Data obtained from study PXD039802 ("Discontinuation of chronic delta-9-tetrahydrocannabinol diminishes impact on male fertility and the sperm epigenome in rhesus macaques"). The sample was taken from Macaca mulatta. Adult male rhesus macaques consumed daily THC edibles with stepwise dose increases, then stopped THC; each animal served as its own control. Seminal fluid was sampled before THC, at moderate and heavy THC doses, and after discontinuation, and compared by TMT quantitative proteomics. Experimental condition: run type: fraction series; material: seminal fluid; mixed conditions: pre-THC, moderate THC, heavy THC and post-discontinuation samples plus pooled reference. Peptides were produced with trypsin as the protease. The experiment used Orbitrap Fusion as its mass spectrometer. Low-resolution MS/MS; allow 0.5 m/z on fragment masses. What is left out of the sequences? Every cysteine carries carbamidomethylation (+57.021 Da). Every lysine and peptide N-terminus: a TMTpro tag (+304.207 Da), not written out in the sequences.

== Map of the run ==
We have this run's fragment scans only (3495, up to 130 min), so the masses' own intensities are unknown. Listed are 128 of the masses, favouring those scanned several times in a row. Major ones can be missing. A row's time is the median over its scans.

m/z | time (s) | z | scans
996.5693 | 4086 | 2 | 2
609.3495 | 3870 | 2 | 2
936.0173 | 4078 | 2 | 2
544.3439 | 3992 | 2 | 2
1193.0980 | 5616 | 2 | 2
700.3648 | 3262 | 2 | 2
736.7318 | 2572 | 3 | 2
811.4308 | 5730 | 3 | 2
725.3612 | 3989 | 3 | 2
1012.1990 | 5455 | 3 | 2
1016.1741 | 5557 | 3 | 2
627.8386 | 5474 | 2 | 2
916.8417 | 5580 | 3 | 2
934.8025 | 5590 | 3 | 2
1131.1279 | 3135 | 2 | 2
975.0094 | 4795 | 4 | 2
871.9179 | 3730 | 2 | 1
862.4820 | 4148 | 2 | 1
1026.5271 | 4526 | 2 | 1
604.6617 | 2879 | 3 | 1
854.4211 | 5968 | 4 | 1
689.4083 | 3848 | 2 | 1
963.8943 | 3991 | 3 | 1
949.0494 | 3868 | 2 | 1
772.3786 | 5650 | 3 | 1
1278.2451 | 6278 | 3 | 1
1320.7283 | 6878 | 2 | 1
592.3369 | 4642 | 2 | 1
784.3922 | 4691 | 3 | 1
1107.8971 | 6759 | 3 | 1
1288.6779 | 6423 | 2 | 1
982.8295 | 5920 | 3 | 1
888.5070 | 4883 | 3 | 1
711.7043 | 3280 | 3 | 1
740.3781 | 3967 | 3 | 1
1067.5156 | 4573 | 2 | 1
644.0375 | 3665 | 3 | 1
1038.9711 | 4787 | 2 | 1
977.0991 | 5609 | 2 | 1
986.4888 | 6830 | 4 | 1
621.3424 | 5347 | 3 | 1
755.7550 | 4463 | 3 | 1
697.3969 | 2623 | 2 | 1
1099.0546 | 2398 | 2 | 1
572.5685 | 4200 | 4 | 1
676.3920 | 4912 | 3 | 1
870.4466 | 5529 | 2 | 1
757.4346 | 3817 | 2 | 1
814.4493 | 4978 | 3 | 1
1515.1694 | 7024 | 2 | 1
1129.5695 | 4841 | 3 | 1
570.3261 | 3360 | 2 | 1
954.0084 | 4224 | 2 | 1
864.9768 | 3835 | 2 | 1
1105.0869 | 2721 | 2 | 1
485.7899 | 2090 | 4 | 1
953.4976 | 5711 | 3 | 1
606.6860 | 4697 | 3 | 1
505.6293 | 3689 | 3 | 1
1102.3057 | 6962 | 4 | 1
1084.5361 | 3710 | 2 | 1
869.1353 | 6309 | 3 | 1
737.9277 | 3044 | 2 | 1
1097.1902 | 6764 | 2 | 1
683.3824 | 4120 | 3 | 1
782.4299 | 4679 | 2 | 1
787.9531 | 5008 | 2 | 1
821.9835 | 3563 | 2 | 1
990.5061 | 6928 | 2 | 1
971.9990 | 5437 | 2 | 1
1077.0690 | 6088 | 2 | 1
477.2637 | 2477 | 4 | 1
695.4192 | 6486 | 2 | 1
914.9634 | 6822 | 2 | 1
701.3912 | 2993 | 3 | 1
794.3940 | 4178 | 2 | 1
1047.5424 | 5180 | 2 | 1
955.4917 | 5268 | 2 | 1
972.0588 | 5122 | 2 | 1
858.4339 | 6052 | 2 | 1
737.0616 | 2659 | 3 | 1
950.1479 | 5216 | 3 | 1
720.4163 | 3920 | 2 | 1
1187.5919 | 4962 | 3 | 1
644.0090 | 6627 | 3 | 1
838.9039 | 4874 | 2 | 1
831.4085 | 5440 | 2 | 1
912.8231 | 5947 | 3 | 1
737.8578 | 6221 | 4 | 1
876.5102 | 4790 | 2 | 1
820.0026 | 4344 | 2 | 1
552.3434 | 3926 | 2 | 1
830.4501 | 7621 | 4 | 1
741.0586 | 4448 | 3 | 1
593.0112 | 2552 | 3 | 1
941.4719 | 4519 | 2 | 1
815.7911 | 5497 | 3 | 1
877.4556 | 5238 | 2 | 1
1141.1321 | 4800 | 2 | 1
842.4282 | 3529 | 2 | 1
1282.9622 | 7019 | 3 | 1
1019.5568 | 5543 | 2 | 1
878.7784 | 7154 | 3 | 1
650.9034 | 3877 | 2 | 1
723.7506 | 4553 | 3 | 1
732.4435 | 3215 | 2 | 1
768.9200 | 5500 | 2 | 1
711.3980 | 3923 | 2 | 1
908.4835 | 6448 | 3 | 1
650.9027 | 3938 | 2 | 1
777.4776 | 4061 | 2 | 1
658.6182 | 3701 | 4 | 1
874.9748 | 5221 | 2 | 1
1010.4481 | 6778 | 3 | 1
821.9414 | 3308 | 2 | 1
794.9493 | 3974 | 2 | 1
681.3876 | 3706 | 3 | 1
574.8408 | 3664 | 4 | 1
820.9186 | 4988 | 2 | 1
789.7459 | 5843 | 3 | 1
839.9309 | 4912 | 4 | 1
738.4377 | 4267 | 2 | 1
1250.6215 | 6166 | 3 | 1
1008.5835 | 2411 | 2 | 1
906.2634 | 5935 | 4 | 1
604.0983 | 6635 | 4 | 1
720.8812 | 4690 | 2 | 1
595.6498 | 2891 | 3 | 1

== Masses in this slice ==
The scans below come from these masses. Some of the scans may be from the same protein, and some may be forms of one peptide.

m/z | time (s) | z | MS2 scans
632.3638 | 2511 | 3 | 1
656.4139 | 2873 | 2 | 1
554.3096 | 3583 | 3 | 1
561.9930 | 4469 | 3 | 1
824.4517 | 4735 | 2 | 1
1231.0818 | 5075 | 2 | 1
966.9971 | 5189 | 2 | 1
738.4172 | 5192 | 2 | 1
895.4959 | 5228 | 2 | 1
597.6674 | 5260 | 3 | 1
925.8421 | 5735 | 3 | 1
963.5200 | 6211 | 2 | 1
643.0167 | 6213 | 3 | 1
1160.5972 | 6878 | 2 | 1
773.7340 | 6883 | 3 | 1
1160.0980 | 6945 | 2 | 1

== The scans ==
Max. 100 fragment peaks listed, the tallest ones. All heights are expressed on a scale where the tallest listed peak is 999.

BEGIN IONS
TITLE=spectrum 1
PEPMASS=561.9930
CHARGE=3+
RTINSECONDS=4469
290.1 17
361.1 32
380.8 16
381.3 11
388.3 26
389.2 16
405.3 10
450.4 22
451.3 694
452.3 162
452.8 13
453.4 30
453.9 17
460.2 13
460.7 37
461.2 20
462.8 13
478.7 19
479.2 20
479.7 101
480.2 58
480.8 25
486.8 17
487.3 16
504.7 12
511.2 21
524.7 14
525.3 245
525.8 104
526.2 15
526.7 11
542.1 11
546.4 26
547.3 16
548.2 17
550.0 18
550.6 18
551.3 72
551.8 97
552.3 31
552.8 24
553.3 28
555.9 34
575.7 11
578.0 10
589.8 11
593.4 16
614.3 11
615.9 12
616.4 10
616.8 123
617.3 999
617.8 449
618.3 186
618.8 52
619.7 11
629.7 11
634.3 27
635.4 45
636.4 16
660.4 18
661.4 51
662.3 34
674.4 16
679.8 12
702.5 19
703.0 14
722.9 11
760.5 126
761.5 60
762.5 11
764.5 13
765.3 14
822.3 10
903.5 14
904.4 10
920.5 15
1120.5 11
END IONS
Proposed peptide: AGEVVCEALK (prob. 0.99)
Peak annotations: 451.3 y1; 452.3 y1 13C; 460.7 b6++; 525.3 b7++; 546.4 y2-H2O; 551.8 b8-H2O++; 617.3 b9++; 635.4 y3; 636.4 y3 13C; 661.4 b4; 760.5 b5; 761.5 b5 13C

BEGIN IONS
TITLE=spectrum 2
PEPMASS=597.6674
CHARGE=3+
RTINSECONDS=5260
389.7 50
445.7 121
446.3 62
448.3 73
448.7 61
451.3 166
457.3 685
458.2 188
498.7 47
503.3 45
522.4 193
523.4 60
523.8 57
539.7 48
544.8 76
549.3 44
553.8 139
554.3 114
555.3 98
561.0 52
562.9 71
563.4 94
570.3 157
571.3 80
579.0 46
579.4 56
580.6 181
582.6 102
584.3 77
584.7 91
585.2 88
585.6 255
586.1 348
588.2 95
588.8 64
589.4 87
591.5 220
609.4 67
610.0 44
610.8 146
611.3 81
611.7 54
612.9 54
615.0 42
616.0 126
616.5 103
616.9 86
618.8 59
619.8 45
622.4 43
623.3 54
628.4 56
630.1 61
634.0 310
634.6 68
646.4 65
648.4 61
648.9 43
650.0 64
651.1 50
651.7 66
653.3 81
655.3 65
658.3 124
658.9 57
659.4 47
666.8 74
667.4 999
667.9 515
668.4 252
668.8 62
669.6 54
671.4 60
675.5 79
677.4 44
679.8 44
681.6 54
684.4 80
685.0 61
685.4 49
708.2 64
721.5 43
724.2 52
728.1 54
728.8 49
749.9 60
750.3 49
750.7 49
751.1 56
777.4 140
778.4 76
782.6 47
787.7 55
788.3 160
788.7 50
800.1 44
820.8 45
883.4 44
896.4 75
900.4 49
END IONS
Proposed peptide: PFVELDTNLPANR selected as M+1 (prob. 0.99)
Peak annotations: 457.3 y4; 458.2 y4 13C; 549.3 b2; 553.8 b7++; 570.3 y5; 591.5 precursor-H2O+++; 610.8 b8++; 648.4 b3; 667.4 b9++; 684.4 y6; 777.4 b4; 778.4 b4 13C; 900.4 y8

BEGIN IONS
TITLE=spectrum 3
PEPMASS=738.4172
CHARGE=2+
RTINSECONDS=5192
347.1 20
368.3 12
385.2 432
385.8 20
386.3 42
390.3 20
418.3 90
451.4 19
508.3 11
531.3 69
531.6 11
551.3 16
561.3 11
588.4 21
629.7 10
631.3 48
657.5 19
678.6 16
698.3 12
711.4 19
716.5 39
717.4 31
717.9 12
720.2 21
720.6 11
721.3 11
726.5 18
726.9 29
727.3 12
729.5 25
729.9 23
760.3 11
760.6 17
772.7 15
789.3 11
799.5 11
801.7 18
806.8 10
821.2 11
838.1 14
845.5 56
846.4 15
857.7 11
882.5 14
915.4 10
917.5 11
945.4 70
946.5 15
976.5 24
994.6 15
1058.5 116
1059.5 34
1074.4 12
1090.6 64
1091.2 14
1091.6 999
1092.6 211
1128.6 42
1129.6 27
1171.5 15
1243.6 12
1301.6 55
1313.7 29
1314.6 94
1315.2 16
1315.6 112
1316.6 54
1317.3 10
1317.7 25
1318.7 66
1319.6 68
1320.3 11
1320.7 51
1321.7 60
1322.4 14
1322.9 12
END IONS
Proposed peptide: LLGQEMDPLR (prob. 0.99)
Peak annotations: 385.2 y3; 418.3 b1; 531.3 b2; 588.4 b3; 631.3 y5; 716.5 b4; 729.5 precursor-H2O++; 845.5 b5; 846.4 b5 13C; 945.4 y8; 946.5 y8 13C; 976.5 b6; 1058.5 y9; 1059.5 y9 13C; 1091.6 b7; 1092.6 b7 13C; 1301.6 b9

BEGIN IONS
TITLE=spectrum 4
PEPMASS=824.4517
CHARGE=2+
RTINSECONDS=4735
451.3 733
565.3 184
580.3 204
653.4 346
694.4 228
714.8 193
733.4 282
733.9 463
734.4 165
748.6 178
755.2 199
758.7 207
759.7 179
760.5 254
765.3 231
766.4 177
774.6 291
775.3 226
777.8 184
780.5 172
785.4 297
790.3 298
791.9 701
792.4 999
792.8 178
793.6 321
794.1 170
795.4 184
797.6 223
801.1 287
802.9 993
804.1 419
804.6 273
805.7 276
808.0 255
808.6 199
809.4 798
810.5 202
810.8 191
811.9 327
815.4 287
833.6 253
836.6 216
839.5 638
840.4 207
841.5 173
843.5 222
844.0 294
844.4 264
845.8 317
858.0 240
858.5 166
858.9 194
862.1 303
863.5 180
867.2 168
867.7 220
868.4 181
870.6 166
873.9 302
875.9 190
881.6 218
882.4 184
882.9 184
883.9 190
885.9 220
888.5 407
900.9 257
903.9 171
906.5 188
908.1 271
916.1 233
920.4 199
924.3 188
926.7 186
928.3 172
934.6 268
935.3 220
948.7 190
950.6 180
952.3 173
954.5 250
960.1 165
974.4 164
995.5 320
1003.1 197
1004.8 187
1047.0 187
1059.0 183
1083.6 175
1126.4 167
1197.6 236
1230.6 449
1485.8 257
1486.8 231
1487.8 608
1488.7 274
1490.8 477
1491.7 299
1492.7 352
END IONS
Proposed peptide: LFEDGEMAK (prob. 0.99)
Peak annotations: 451.3 y1; 565.3 b2; 653.4 y3; 694.4 b3; 809.4 b4; 810.5 b4 13C; 815.4 precursor-H2O++; 839.5 y5; 840.4 y5 13C; 954.5 y6; 995.5 b6; 1083.6 y7; 1197.6 b8; 1230.6 y8

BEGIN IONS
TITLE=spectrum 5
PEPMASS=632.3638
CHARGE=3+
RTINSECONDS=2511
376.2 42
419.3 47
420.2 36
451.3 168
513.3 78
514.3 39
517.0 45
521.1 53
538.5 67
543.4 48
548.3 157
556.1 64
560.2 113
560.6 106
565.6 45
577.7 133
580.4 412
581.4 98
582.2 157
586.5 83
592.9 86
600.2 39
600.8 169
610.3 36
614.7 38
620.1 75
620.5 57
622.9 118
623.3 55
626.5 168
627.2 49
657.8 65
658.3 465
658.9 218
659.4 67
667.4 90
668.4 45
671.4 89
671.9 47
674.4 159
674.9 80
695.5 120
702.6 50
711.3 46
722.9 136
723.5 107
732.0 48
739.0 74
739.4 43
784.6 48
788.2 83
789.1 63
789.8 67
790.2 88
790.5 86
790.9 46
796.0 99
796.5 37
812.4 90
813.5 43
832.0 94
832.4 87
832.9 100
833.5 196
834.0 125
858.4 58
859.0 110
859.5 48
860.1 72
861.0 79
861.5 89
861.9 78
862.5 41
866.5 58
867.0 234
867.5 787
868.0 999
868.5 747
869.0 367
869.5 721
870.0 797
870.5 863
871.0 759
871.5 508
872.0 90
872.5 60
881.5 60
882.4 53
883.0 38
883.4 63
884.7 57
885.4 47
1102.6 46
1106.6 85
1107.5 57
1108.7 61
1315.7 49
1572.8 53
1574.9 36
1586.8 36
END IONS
Proposed peptide: NEYGKDEK (prob. 0.90)
Peak annotations: 419.3 b1; 451.3 y1; 548.3 b2; 580.4 y2; 581.4 y2 13C; 592.9 y5++; 600.8 b5++; 626.5 precursor-H2O+++; 658.3 b6++; 674.4 y6++; 695.5 y3; 711.3 b3; 722.9 b7++; 739.0 y7++; 1315.7 b6

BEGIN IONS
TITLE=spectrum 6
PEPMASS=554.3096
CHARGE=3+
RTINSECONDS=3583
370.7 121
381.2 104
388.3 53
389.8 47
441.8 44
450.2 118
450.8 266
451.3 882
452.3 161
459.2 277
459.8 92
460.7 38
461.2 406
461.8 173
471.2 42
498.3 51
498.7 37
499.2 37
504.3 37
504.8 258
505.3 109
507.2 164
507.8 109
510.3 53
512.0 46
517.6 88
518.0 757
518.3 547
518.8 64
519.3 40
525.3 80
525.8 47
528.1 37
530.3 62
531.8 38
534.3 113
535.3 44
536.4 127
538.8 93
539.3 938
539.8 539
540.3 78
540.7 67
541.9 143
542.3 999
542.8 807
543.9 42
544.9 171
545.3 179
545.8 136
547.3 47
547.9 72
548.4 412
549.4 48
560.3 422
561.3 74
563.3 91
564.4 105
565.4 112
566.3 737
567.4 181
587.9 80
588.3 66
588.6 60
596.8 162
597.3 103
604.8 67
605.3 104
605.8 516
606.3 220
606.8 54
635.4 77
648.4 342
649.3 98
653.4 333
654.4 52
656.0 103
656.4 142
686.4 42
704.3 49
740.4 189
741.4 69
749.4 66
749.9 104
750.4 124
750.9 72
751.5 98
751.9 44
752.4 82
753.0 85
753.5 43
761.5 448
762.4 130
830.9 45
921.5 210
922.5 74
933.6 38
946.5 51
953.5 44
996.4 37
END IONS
Proposed peptide: ETILCSSDK (prob. 0.99)
Peak annotations: 370.7 y4++; 381.2 b4++; 450.8 y5++; 451.3 y1; 452.3 y1 13C; 461.2 b5++; 504.8 b6++; 507.8 y6++; 539.3 b7-H2O++; 566.3 y2; 567.4 y2 13C; 596.8 b8-H2O++; 605.8 b8++; 635.4 y3-H2O; 648.4 b3; 649.3 b3 13C; 653.4 y3; 654.4 y3 13C; 740.4 y4; 741.4 y4 13C; 761.5 b4; 762.4 b4 13C; 921.5 b5; 922.5 b5 13C

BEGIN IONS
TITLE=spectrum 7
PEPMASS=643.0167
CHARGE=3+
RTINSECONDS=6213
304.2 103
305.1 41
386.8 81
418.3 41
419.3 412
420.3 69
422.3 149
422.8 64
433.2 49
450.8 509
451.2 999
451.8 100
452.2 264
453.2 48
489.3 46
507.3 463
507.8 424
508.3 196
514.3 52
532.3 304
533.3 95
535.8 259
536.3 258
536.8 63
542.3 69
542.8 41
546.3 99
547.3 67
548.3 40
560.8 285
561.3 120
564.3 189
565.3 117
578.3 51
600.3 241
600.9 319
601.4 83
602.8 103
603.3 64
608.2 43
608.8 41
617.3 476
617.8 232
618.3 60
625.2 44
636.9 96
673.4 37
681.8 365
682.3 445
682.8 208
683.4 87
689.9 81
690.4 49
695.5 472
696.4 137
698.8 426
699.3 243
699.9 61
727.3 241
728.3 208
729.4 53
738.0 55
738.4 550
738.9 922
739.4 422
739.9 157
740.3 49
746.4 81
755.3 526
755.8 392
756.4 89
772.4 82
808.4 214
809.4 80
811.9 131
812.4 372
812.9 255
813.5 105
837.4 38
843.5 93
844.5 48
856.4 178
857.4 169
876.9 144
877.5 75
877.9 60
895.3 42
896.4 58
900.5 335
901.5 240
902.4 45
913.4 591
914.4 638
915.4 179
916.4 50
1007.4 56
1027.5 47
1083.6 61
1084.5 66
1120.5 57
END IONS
Proposed peptide: LAGPEAGLGEYLFER selected as M+1 (prob. 0.99)
Peak annotations: 304.2 y2; 418.3 b1; 433.2 y3-H2O; 450.8 b7++; 451.2 y3; 489.3 b2; 507.3 b8++; 535.8 b9++; 542.3 y9++; 546.3 b3; 564.3 y4; 600.3 b10++; 636.9 precursor-H2O+++; 682.3 b11++; 727.3 y5; 738.9 b12++; 755.3 y14++; 772.4 b5; 812.4 b13++; 843.5 b6; 844.5 b6 13C; 856.4 y6; 876.9 b14++; 900.5 b7; 901.5 b7 13C; 913.4 y7; 1083.6 y9

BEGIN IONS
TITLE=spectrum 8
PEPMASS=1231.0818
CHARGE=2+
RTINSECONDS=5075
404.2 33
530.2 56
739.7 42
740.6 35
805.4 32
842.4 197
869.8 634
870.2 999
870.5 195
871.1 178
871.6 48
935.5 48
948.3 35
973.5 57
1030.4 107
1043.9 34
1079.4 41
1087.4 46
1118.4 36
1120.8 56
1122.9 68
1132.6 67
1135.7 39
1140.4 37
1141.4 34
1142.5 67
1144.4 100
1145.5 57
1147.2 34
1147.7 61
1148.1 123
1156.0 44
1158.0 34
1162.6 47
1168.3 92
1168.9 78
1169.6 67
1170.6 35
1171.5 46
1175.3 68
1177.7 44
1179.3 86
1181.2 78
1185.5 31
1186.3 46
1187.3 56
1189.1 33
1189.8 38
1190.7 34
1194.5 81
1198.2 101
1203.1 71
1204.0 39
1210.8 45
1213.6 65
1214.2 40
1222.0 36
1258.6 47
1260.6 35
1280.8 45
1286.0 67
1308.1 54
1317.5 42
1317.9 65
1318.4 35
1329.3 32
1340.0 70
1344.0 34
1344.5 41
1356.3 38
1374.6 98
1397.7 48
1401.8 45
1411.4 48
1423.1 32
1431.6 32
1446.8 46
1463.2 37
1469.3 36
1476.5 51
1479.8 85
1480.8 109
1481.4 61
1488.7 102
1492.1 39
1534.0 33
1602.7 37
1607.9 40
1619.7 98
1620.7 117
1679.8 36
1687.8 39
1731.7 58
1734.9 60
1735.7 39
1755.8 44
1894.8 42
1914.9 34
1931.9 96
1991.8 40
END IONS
Proposed peptide: VYCDMNTENGGWTVIQNR (prob. 0.99)
Peak annotations: 404.2 b1; 530.2 y4; 842.4 b4; 1030.4 y9; 1087.4 b6; 1144.4 y10; 1145.5 y10 13C; 1171.5 b7-NH3; 1317.5 b8; 1374.6 y12; 1431.6 b9; 1488.7 y13 or b10; 1602.7 y14-NH3; 1619.7 y14; 1620.7 y14 13C; 1731.7 b12; 1894.8 y16; 1914.9 b14-NH3; 1931.9 b14

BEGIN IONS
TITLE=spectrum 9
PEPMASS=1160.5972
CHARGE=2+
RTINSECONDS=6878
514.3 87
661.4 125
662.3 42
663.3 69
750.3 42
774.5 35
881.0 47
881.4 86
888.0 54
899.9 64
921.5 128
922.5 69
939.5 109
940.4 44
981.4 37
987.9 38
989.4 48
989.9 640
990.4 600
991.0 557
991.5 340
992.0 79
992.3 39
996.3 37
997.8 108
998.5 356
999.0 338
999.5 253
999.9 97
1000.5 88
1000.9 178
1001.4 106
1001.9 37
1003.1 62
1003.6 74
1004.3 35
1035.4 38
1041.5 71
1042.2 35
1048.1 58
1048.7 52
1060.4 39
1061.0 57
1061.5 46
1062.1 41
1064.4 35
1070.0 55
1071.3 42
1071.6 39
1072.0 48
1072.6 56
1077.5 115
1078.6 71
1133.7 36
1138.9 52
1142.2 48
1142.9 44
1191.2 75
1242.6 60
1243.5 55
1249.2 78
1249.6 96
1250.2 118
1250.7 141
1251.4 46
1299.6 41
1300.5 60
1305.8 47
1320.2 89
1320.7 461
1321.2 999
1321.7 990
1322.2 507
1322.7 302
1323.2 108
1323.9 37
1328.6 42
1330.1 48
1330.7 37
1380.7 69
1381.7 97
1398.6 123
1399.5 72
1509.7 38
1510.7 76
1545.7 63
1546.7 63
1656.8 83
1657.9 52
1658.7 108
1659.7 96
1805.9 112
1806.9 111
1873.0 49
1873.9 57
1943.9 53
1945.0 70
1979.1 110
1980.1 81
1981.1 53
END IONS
Proposed peptide: AASEFESSEGVFLFPELR selected as M+1 (prob. 0.40)
Peak annotations: 514.3 y4; 661.4 y5; 662.3 y5 13C; 663.3 b4; 774.5 y6; 921.5 y7 or b6-H2O; 939.5 b6; 940.4 b6 13C; 998.5 a7; 1003.6 y8-NH3; 1077.5 y9; 1078.6 y9 13C; 1242.6 b9; 1243.5 b9 13C; 1299.6 b10; 1398.6 b11; 1399.5 b11 13C; 1509.7 y13; 1545.7 b12; 1546.7 b12 13C; 1656.8 y14; 1657.9 y14 13C; 1658.7 b13; 1659.7 b13 13C; 1805.9 b14; 1806.9 b14 13C; 1873.0 y16; 1873.9 y16 13C; 1943.9 y17; 1945.0 y17 13C

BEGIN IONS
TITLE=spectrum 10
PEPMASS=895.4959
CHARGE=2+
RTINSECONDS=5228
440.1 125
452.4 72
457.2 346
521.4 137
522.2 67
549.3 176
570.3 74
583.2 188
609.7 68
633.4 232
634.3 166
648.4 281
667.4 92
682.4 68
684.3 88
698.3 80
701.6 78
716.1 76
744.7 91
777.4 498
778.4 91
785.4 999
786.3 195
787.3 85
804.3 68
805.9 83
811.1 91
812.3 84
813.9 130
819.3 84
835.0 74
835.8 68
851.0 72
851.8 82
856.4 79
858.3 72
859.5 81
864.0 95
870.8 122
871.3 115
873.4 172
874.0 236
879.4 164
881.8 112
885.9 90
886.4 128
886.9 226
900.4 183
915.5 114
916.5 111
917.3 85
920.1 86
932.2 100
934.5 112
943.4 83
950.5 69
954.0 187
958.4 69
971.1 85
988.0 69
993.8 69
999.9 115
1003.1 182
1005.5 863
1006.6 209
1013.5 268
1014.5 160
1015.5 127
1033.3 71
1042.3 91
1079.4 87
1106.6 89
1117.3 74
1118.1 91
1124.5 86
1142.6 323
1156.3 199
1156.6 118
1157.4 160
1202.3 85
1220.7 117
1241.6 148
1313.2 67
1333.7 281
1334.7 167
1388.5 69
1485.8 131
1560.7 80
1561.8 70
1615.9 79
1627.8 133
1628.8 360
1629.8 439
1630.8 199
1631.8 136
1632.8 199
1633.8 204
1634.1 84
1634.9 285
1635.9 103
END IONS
Proposed peptide: PFVELDTNLPANR (prob. 0.99)
Peak annotations: 457.2 y4; 521.4 a2; 549.3 b2; 570.3 y5; 648.4 b3; 667.4 y6-NH3; 684.3 y6; 777.4 b4; 778.4 b4 13C; 785.4 y7; 786.3 y7 13C; 886.4 precursor-H2O++; 900.4 y8; 1005.5 b6; 1006.6 b6 13C; 1013.5 y9; 1014.5 y9 13C; 1106.6 b7; 1124.5 y10-H2O; 1142.6 y10; 1220.7 b8; 1241.6 y11; 1333.7 b9; 1334.7 b9 13C; 1615.9 b12

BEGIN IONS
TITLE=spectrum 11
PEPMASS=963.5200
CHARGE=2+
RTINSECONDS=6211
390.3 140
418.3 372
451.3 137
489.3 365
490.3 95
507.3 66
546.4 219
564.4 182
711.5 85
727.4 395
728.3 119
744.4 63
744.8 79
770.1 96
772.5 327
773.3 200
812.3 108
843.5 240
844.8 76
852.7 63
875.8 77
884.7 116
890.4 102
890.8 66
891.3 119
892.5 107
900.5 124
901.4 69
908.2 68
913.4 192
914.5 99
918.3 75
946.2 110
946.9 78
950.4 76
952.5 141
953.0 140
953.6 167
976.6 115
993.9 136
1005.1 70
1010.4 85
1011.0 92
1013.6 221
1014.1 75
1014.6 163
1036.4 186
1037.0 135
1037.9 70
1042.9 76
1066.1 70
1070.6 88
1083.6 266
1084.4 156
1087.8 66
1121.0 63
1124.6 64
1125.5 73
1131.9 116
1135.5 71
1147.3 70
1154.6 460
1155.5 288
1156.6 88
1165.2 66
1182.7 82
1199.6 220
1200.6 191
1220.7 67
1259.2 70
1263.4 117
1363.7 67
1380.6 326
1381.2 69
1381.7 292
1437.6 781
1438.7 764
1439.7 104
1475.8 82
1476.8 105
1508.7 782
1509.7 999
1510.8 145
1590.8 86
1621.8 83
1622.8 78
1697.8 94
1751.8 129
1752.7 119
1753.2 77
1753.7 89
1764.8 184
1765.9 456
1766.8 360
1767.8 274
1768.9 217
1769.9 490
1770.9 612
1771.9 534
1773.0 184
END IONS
Proposed peptide: LAGPEAGLGEYLFER (prob. 0.99)
Peak annotations: 390.3 a1; 418.3 b1; 451.3 y3; 489.3 b2; 490.3 b2 13C; 546.4 b3; 564.4 y4; 727.4 y5; 728.3 y5 13C; 744.4 a5; 772.5 b5; 773.3 b5 13C; 843.5 b6; 900.5 b7; 901.4 b7 13C; 913.4 y7; 914.5 y7 13C; 1013.6 b8; 1070.6 b9; 1083.6 y9; 1084.4 y9 13C; 1154.6 y10; 1155.5 y10 13C; 1199.6 b10; 1200.6 b10 13C; 1363.7 y12-NH3; 1380.6 y12; 1437.6 y13; 1438.7 y13 13C; 1475.8 b12; 1508.7 y14; 1622.8 b13; 1751.8 b14; 1752.7 b14 13C

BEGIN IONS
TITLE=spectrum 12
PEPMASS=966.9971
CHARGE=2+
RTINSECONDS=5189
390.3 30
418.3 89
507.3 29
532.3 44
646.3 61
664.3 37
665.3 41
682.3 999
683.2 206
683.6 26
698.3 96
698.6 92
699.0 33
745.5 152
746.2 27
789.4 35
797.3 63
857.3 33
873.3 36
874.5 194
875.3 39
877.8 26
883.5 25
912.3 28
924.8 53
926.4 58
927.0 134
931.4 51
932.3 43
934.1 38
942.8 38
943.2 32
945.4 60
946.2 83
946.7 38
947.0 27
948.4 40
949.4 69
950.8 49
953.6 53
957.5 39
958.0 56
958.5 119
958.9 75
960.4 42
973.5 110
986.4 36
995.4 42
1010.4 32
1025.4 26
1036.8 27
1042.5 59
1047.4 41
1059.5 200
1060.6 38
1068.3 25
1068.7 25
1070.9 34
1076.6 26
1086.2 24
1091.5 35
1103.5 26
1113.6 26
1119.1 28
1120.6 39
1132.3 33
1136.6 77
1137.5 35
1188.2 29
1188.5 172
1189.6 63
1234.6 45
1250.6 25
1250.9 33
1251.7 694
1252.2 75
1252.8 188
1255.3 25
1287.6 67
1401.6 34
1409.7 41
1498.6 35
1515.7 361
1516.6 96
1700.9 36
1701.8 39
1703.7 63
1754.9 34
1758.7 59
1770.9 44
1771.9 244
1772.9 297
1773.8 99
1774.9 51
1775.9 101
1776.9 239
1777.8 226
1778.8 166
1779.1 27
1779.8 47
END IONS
Proposed peptide: INNVEVYDGTWYR (prob. 0.99)
Peak annotations: 390.3 a1; 418.3 b1; 532.3 b2; 646.3 b3; 664.3 y5-H2O; 665.3 y5-NH3; 682.3 y5; 683.2 y5 13C; 745.5 b4; 797.3 y6; 874.5 b5; 875.3 b5 13C; 958.0 precursor-H2O++; 960.4 y7; 973.5 b6; 1042.5 y8-NH3; 1059.5 y8; 1060.6 y8 13C; 1136.6 b7; 1137.5 b7 13C; 1188.5 y9; 1189.6 y9 13C; 1234.6 b8-NH3; 1251.7 b8; 1287.6 y10; 1401.6 y11; 1409.7 b10; 1498.6 y12-NH3; 1515.7 y12; 1516.6 y12 13C

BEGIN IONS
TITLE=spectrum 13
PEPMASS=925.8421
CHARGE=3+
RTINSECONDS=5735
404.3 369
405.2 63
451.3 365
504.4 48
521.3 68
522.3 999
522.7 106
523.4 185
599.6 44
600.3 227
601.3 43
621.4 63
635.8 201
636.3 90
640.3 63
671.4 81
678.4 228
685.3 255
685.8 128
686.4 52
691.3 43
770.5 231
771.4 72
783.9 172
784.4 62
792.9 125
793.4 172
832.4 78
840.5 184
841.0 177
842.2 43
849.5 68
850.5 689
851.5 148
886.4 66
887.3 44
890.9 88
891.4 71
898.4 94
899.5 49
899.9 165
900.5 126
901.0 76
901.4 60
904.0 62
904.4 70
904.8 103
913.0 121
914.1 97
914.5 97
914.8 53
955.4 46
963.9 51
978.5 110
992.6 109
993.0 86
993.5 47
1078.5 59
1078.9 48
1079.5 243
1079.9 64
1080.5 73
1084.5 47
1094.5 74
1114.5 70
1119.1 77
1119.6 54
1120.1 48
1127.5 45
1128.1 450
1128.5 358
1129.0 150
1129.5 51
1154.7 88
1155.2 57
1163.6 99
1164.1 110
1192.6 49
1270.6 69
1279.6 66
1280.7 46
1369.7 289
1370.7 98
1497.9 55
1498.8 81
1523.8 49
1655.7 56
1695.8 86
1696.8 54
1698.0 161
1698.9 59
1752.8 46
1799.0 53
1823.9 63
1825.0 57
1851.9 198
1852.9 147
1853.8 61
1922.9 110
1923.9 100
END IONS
Proposed peptide: none found

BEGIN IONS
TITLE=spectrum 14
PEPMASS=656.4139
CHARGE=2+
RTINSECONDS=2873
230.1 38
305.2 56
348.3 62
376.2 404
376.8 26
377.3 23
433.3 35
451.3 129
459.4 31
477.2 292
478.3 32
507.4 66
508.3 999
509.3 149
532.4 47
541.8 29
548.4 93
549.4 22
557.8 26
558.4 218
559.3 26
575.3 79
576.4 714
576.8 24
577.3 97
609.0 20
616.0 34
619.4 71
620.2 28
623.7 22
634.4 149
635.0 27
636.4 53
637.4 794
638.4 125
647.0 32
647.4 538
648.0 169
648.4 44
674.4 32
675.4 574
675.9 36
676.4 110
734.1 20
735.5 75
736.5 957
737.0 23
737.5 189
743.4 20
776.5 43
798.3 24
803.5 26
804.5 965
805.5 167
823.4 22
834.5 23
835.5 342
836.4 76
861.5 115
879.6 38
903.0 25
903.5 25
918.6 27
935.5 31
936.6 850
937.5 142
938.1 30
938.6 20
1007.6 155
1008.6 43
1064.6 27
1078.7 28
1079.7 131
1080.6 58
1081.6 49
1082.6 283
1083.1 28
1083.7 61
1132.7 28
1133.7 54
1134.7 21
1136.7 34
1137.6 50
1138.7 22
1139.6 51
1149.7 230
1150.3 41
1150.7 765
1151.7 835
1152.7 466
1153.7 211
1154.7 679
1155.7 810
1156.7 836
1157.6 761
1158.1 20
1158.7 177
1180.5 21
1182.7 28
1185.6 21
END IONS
Proposed peptide: ATVVEGK (prob. 0.99)
Peak annotations: 348.3 a1; 376.2 b1; 433.3 y1-H2O; 451.3 y1; 459.4 b2-H2O; 477.2 b2; 478.3 b2 13C; 508.3 y2; 509.3 y2 13C; 548.4 a3; 558.4 b3-H2O; 576.4 b3; 619.4 y3-H2O; 620.2 y3-H2O 13C; 637.4 y3; 638.4 y3 13C; 647.4 precursor-H2O++; 675.4 b4; 736.5 y4; 776.5 a5; 804.5 b5; 805.5 b5 13C; 835.5 y5; 836.4 y5 13C; 861.5 b6; 918.6 y6-H2O; 936.6 y6; 937.5 y6 13C

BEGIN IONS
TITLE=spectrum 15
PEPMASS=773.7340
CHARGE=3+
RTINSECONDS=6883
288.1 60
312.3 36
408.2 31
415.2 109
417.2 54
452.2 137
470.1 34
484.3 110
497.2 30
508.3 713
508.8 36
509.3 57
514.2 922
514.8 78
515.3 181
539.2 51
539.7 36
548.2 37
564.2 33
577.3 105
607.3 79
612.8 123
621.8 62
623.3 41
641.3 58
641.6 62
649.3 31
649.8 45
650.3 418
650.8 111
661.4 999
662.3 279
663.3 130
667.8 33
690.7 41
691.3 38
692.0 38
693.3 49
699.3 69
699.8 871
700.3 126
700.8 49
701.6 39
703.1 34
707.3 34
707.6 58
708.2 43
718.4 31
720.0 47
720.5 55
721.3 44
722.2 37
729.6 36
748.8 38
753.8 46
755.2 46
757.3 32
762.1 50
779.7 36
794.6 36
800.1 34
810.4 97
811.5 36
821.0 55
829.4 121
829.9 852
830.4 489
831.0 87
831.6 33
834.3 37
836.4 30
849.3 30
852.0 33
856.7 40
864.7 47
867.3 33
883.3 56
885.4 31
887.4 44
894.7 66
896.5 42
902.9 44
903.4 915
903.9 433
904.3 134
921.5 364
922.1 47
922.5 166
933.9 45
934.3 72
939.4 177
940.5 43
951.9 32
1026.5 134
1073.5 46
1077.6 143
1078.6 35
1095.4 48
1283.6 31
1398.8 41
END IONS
Proposed peptide: AASEFESSEGVFLFPELR (prob. 0.99)
Peak annotations: 288.1 y2; 417.2 y3; 497.2 y4-NH3; 514.2 y4; 612.8 b9-H2O++; 621.8 b9++; 650.3 b10++; 661.4 y5; 662.3 y5 13C; 699.8 b11++; 810.4 b5; 811.5 b5 13C; 829.4 y14++; 829.9 b13++; 903.4 b14++; 921.5 y7; 939.4 b6; 940.5 b6 13C; 951.9 b15++; 1026.5 b7; 1077.6 y9; 1078.6 y9 13C; 1398.8 b11

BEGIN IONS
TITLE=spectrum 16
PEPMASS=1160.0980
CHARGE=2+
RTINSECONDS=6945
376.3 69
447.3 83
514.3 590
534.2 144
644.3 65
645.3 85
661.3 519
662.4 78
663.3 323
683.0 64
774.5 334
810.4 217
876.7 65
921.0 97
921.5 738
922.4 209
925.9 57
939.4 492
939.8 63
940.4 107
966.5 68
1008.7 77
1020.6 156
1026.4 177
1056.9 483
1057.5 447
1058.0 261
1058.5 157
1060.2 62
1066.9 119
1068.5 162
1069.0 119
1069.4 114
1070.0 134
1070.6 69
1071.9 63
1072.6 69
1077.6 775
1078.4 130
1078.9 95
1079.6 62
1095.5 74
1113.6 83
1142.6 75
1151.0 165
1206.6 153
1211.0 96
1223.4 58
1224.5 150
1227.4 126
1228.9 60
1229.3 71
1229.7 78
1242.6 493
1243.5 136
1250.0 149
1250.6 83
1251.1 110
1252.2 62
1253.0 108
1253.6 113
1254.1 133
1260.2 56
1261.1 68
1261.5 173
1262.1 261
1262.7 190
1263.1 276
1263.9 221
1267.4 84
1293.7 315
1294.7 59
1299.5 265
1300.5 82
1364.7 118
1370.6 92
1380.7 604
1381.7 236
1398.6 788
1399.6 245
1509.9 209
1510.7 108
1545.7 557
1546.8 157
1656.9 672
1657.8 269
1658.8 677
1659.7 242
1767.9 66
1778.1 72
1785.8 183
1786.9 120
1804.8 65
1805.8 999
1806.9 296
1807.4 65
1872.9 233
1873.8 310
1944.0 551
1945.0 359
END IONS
The same neutral mass as scan 15, at another charge. The peaks in common include scan 15's b5, b6, b7, b11, y4, y5, y7 and y9.
Proposed peptide: AASEFESSEGVFLFPELR (prob. 0.99)
Peak annotations: 376.3 b1; 447.3 b2; 514.3 y4; 534.2 b3; 644.3 y5-NH3; 645.3 b4-H2O; 661.3 y5; 662.4 y5 13C; 663.3 b4; 774.5 y6; 810.4 b5; 921.5 y7; 922.4 y7 13C; 939.4 b6; 1020.6 y8; 1026.4 b7; 1077.6 y9; 1078.4 y9 13C; 1095.5 b8-H2O; 1113.6 b8; 1151.0 precursor-H2O++; 1206.6 y10; 1224.5 b9-H2O; 1242.6 b9; 1243.5 b9 13C; 1293.7 y11; 1294.7 y11 13C; 1299.5 b10; 1300.5 b10 13C; 1380.7 y12; 1381.7 y12 13C; 1398.6 b11; 1399.6 b11 13C; 1509.9 y13; 1510.7 y13 13C; 1545.7 b12; 1546.8 b12 13C; 1656.9 y14; 1657.8 y14 13C; 1658.8 b13; 1659.7 b13 13C; 1767.9 y15-H2O; 1785.8 y15; 1786.9 y15 13C; 1805.8 b14; 1806.9 b14 13C; 1872.9 y16; 1873.8 y16 13C; 1944.0 y17; 1945.0 y17 13C

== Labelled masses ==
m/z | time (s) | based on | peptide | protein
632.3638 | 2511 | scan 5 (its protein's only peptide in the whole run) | NEYGKDEK | NTRK2 (rests on one peptide)
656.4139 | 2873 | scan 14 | ATVVEGK | CLSTN1
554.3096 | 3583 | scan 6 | ETILCSSDK | CLSTN1
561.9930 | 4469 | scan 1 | AGEVVCEALK | IMPA1
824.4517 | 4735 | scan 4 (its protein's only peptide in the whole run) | LFEDGEMAK | DGKA (rests on one peptide)
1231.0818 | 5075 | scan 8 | VYCDMNTENGGWTVIQNR | FGB
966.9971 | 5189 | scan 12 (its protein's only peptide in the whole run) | INNVEVYDGTWYR | PTK7 (rests on one peptide)
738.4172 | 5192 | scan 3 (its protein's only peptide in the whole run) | LLGQEMDPLR | KYAT1 (rests on one peptide)
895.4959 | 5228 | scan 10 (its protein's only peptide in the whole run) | PFVELDTNLPANR | DDT (rests on one peptide)
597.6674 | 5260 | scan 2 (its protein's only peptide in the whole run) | PFVELDTNLPANR selected as M+1 | DDT (rests on one peptide)
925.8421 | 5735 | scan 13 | unlabelled | -
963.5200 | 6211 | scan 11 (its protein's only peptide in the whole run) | LAGPEAGLGEYLFER | FTL (rests on one peptide)
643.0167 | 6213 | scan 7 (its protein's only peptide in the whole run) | LAGPEAGLGEYLFER selected as M+1 | FTL (rests on one peptide)
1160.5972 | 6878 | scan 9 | AASEFESSEGVFLFPELR selected as M+1 (only a guess) | CLSTN1, if the peptide is right
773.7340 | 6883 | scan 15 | AASEFESSEGVFLFPELR | CLSTN1
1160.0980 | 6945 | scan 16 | AASEFESSEGVFLFPELR | CLSTN1

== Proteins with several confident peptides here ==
- Scans 6, 14, 15 and 16: 3 peptides of Beta-catenin-interacting protein 1 (CLSTN1, F7HLC1). These scans cover residues 248-254, 479-487 and 743-760 of its 1114 residues. Scan 9 may belong here too.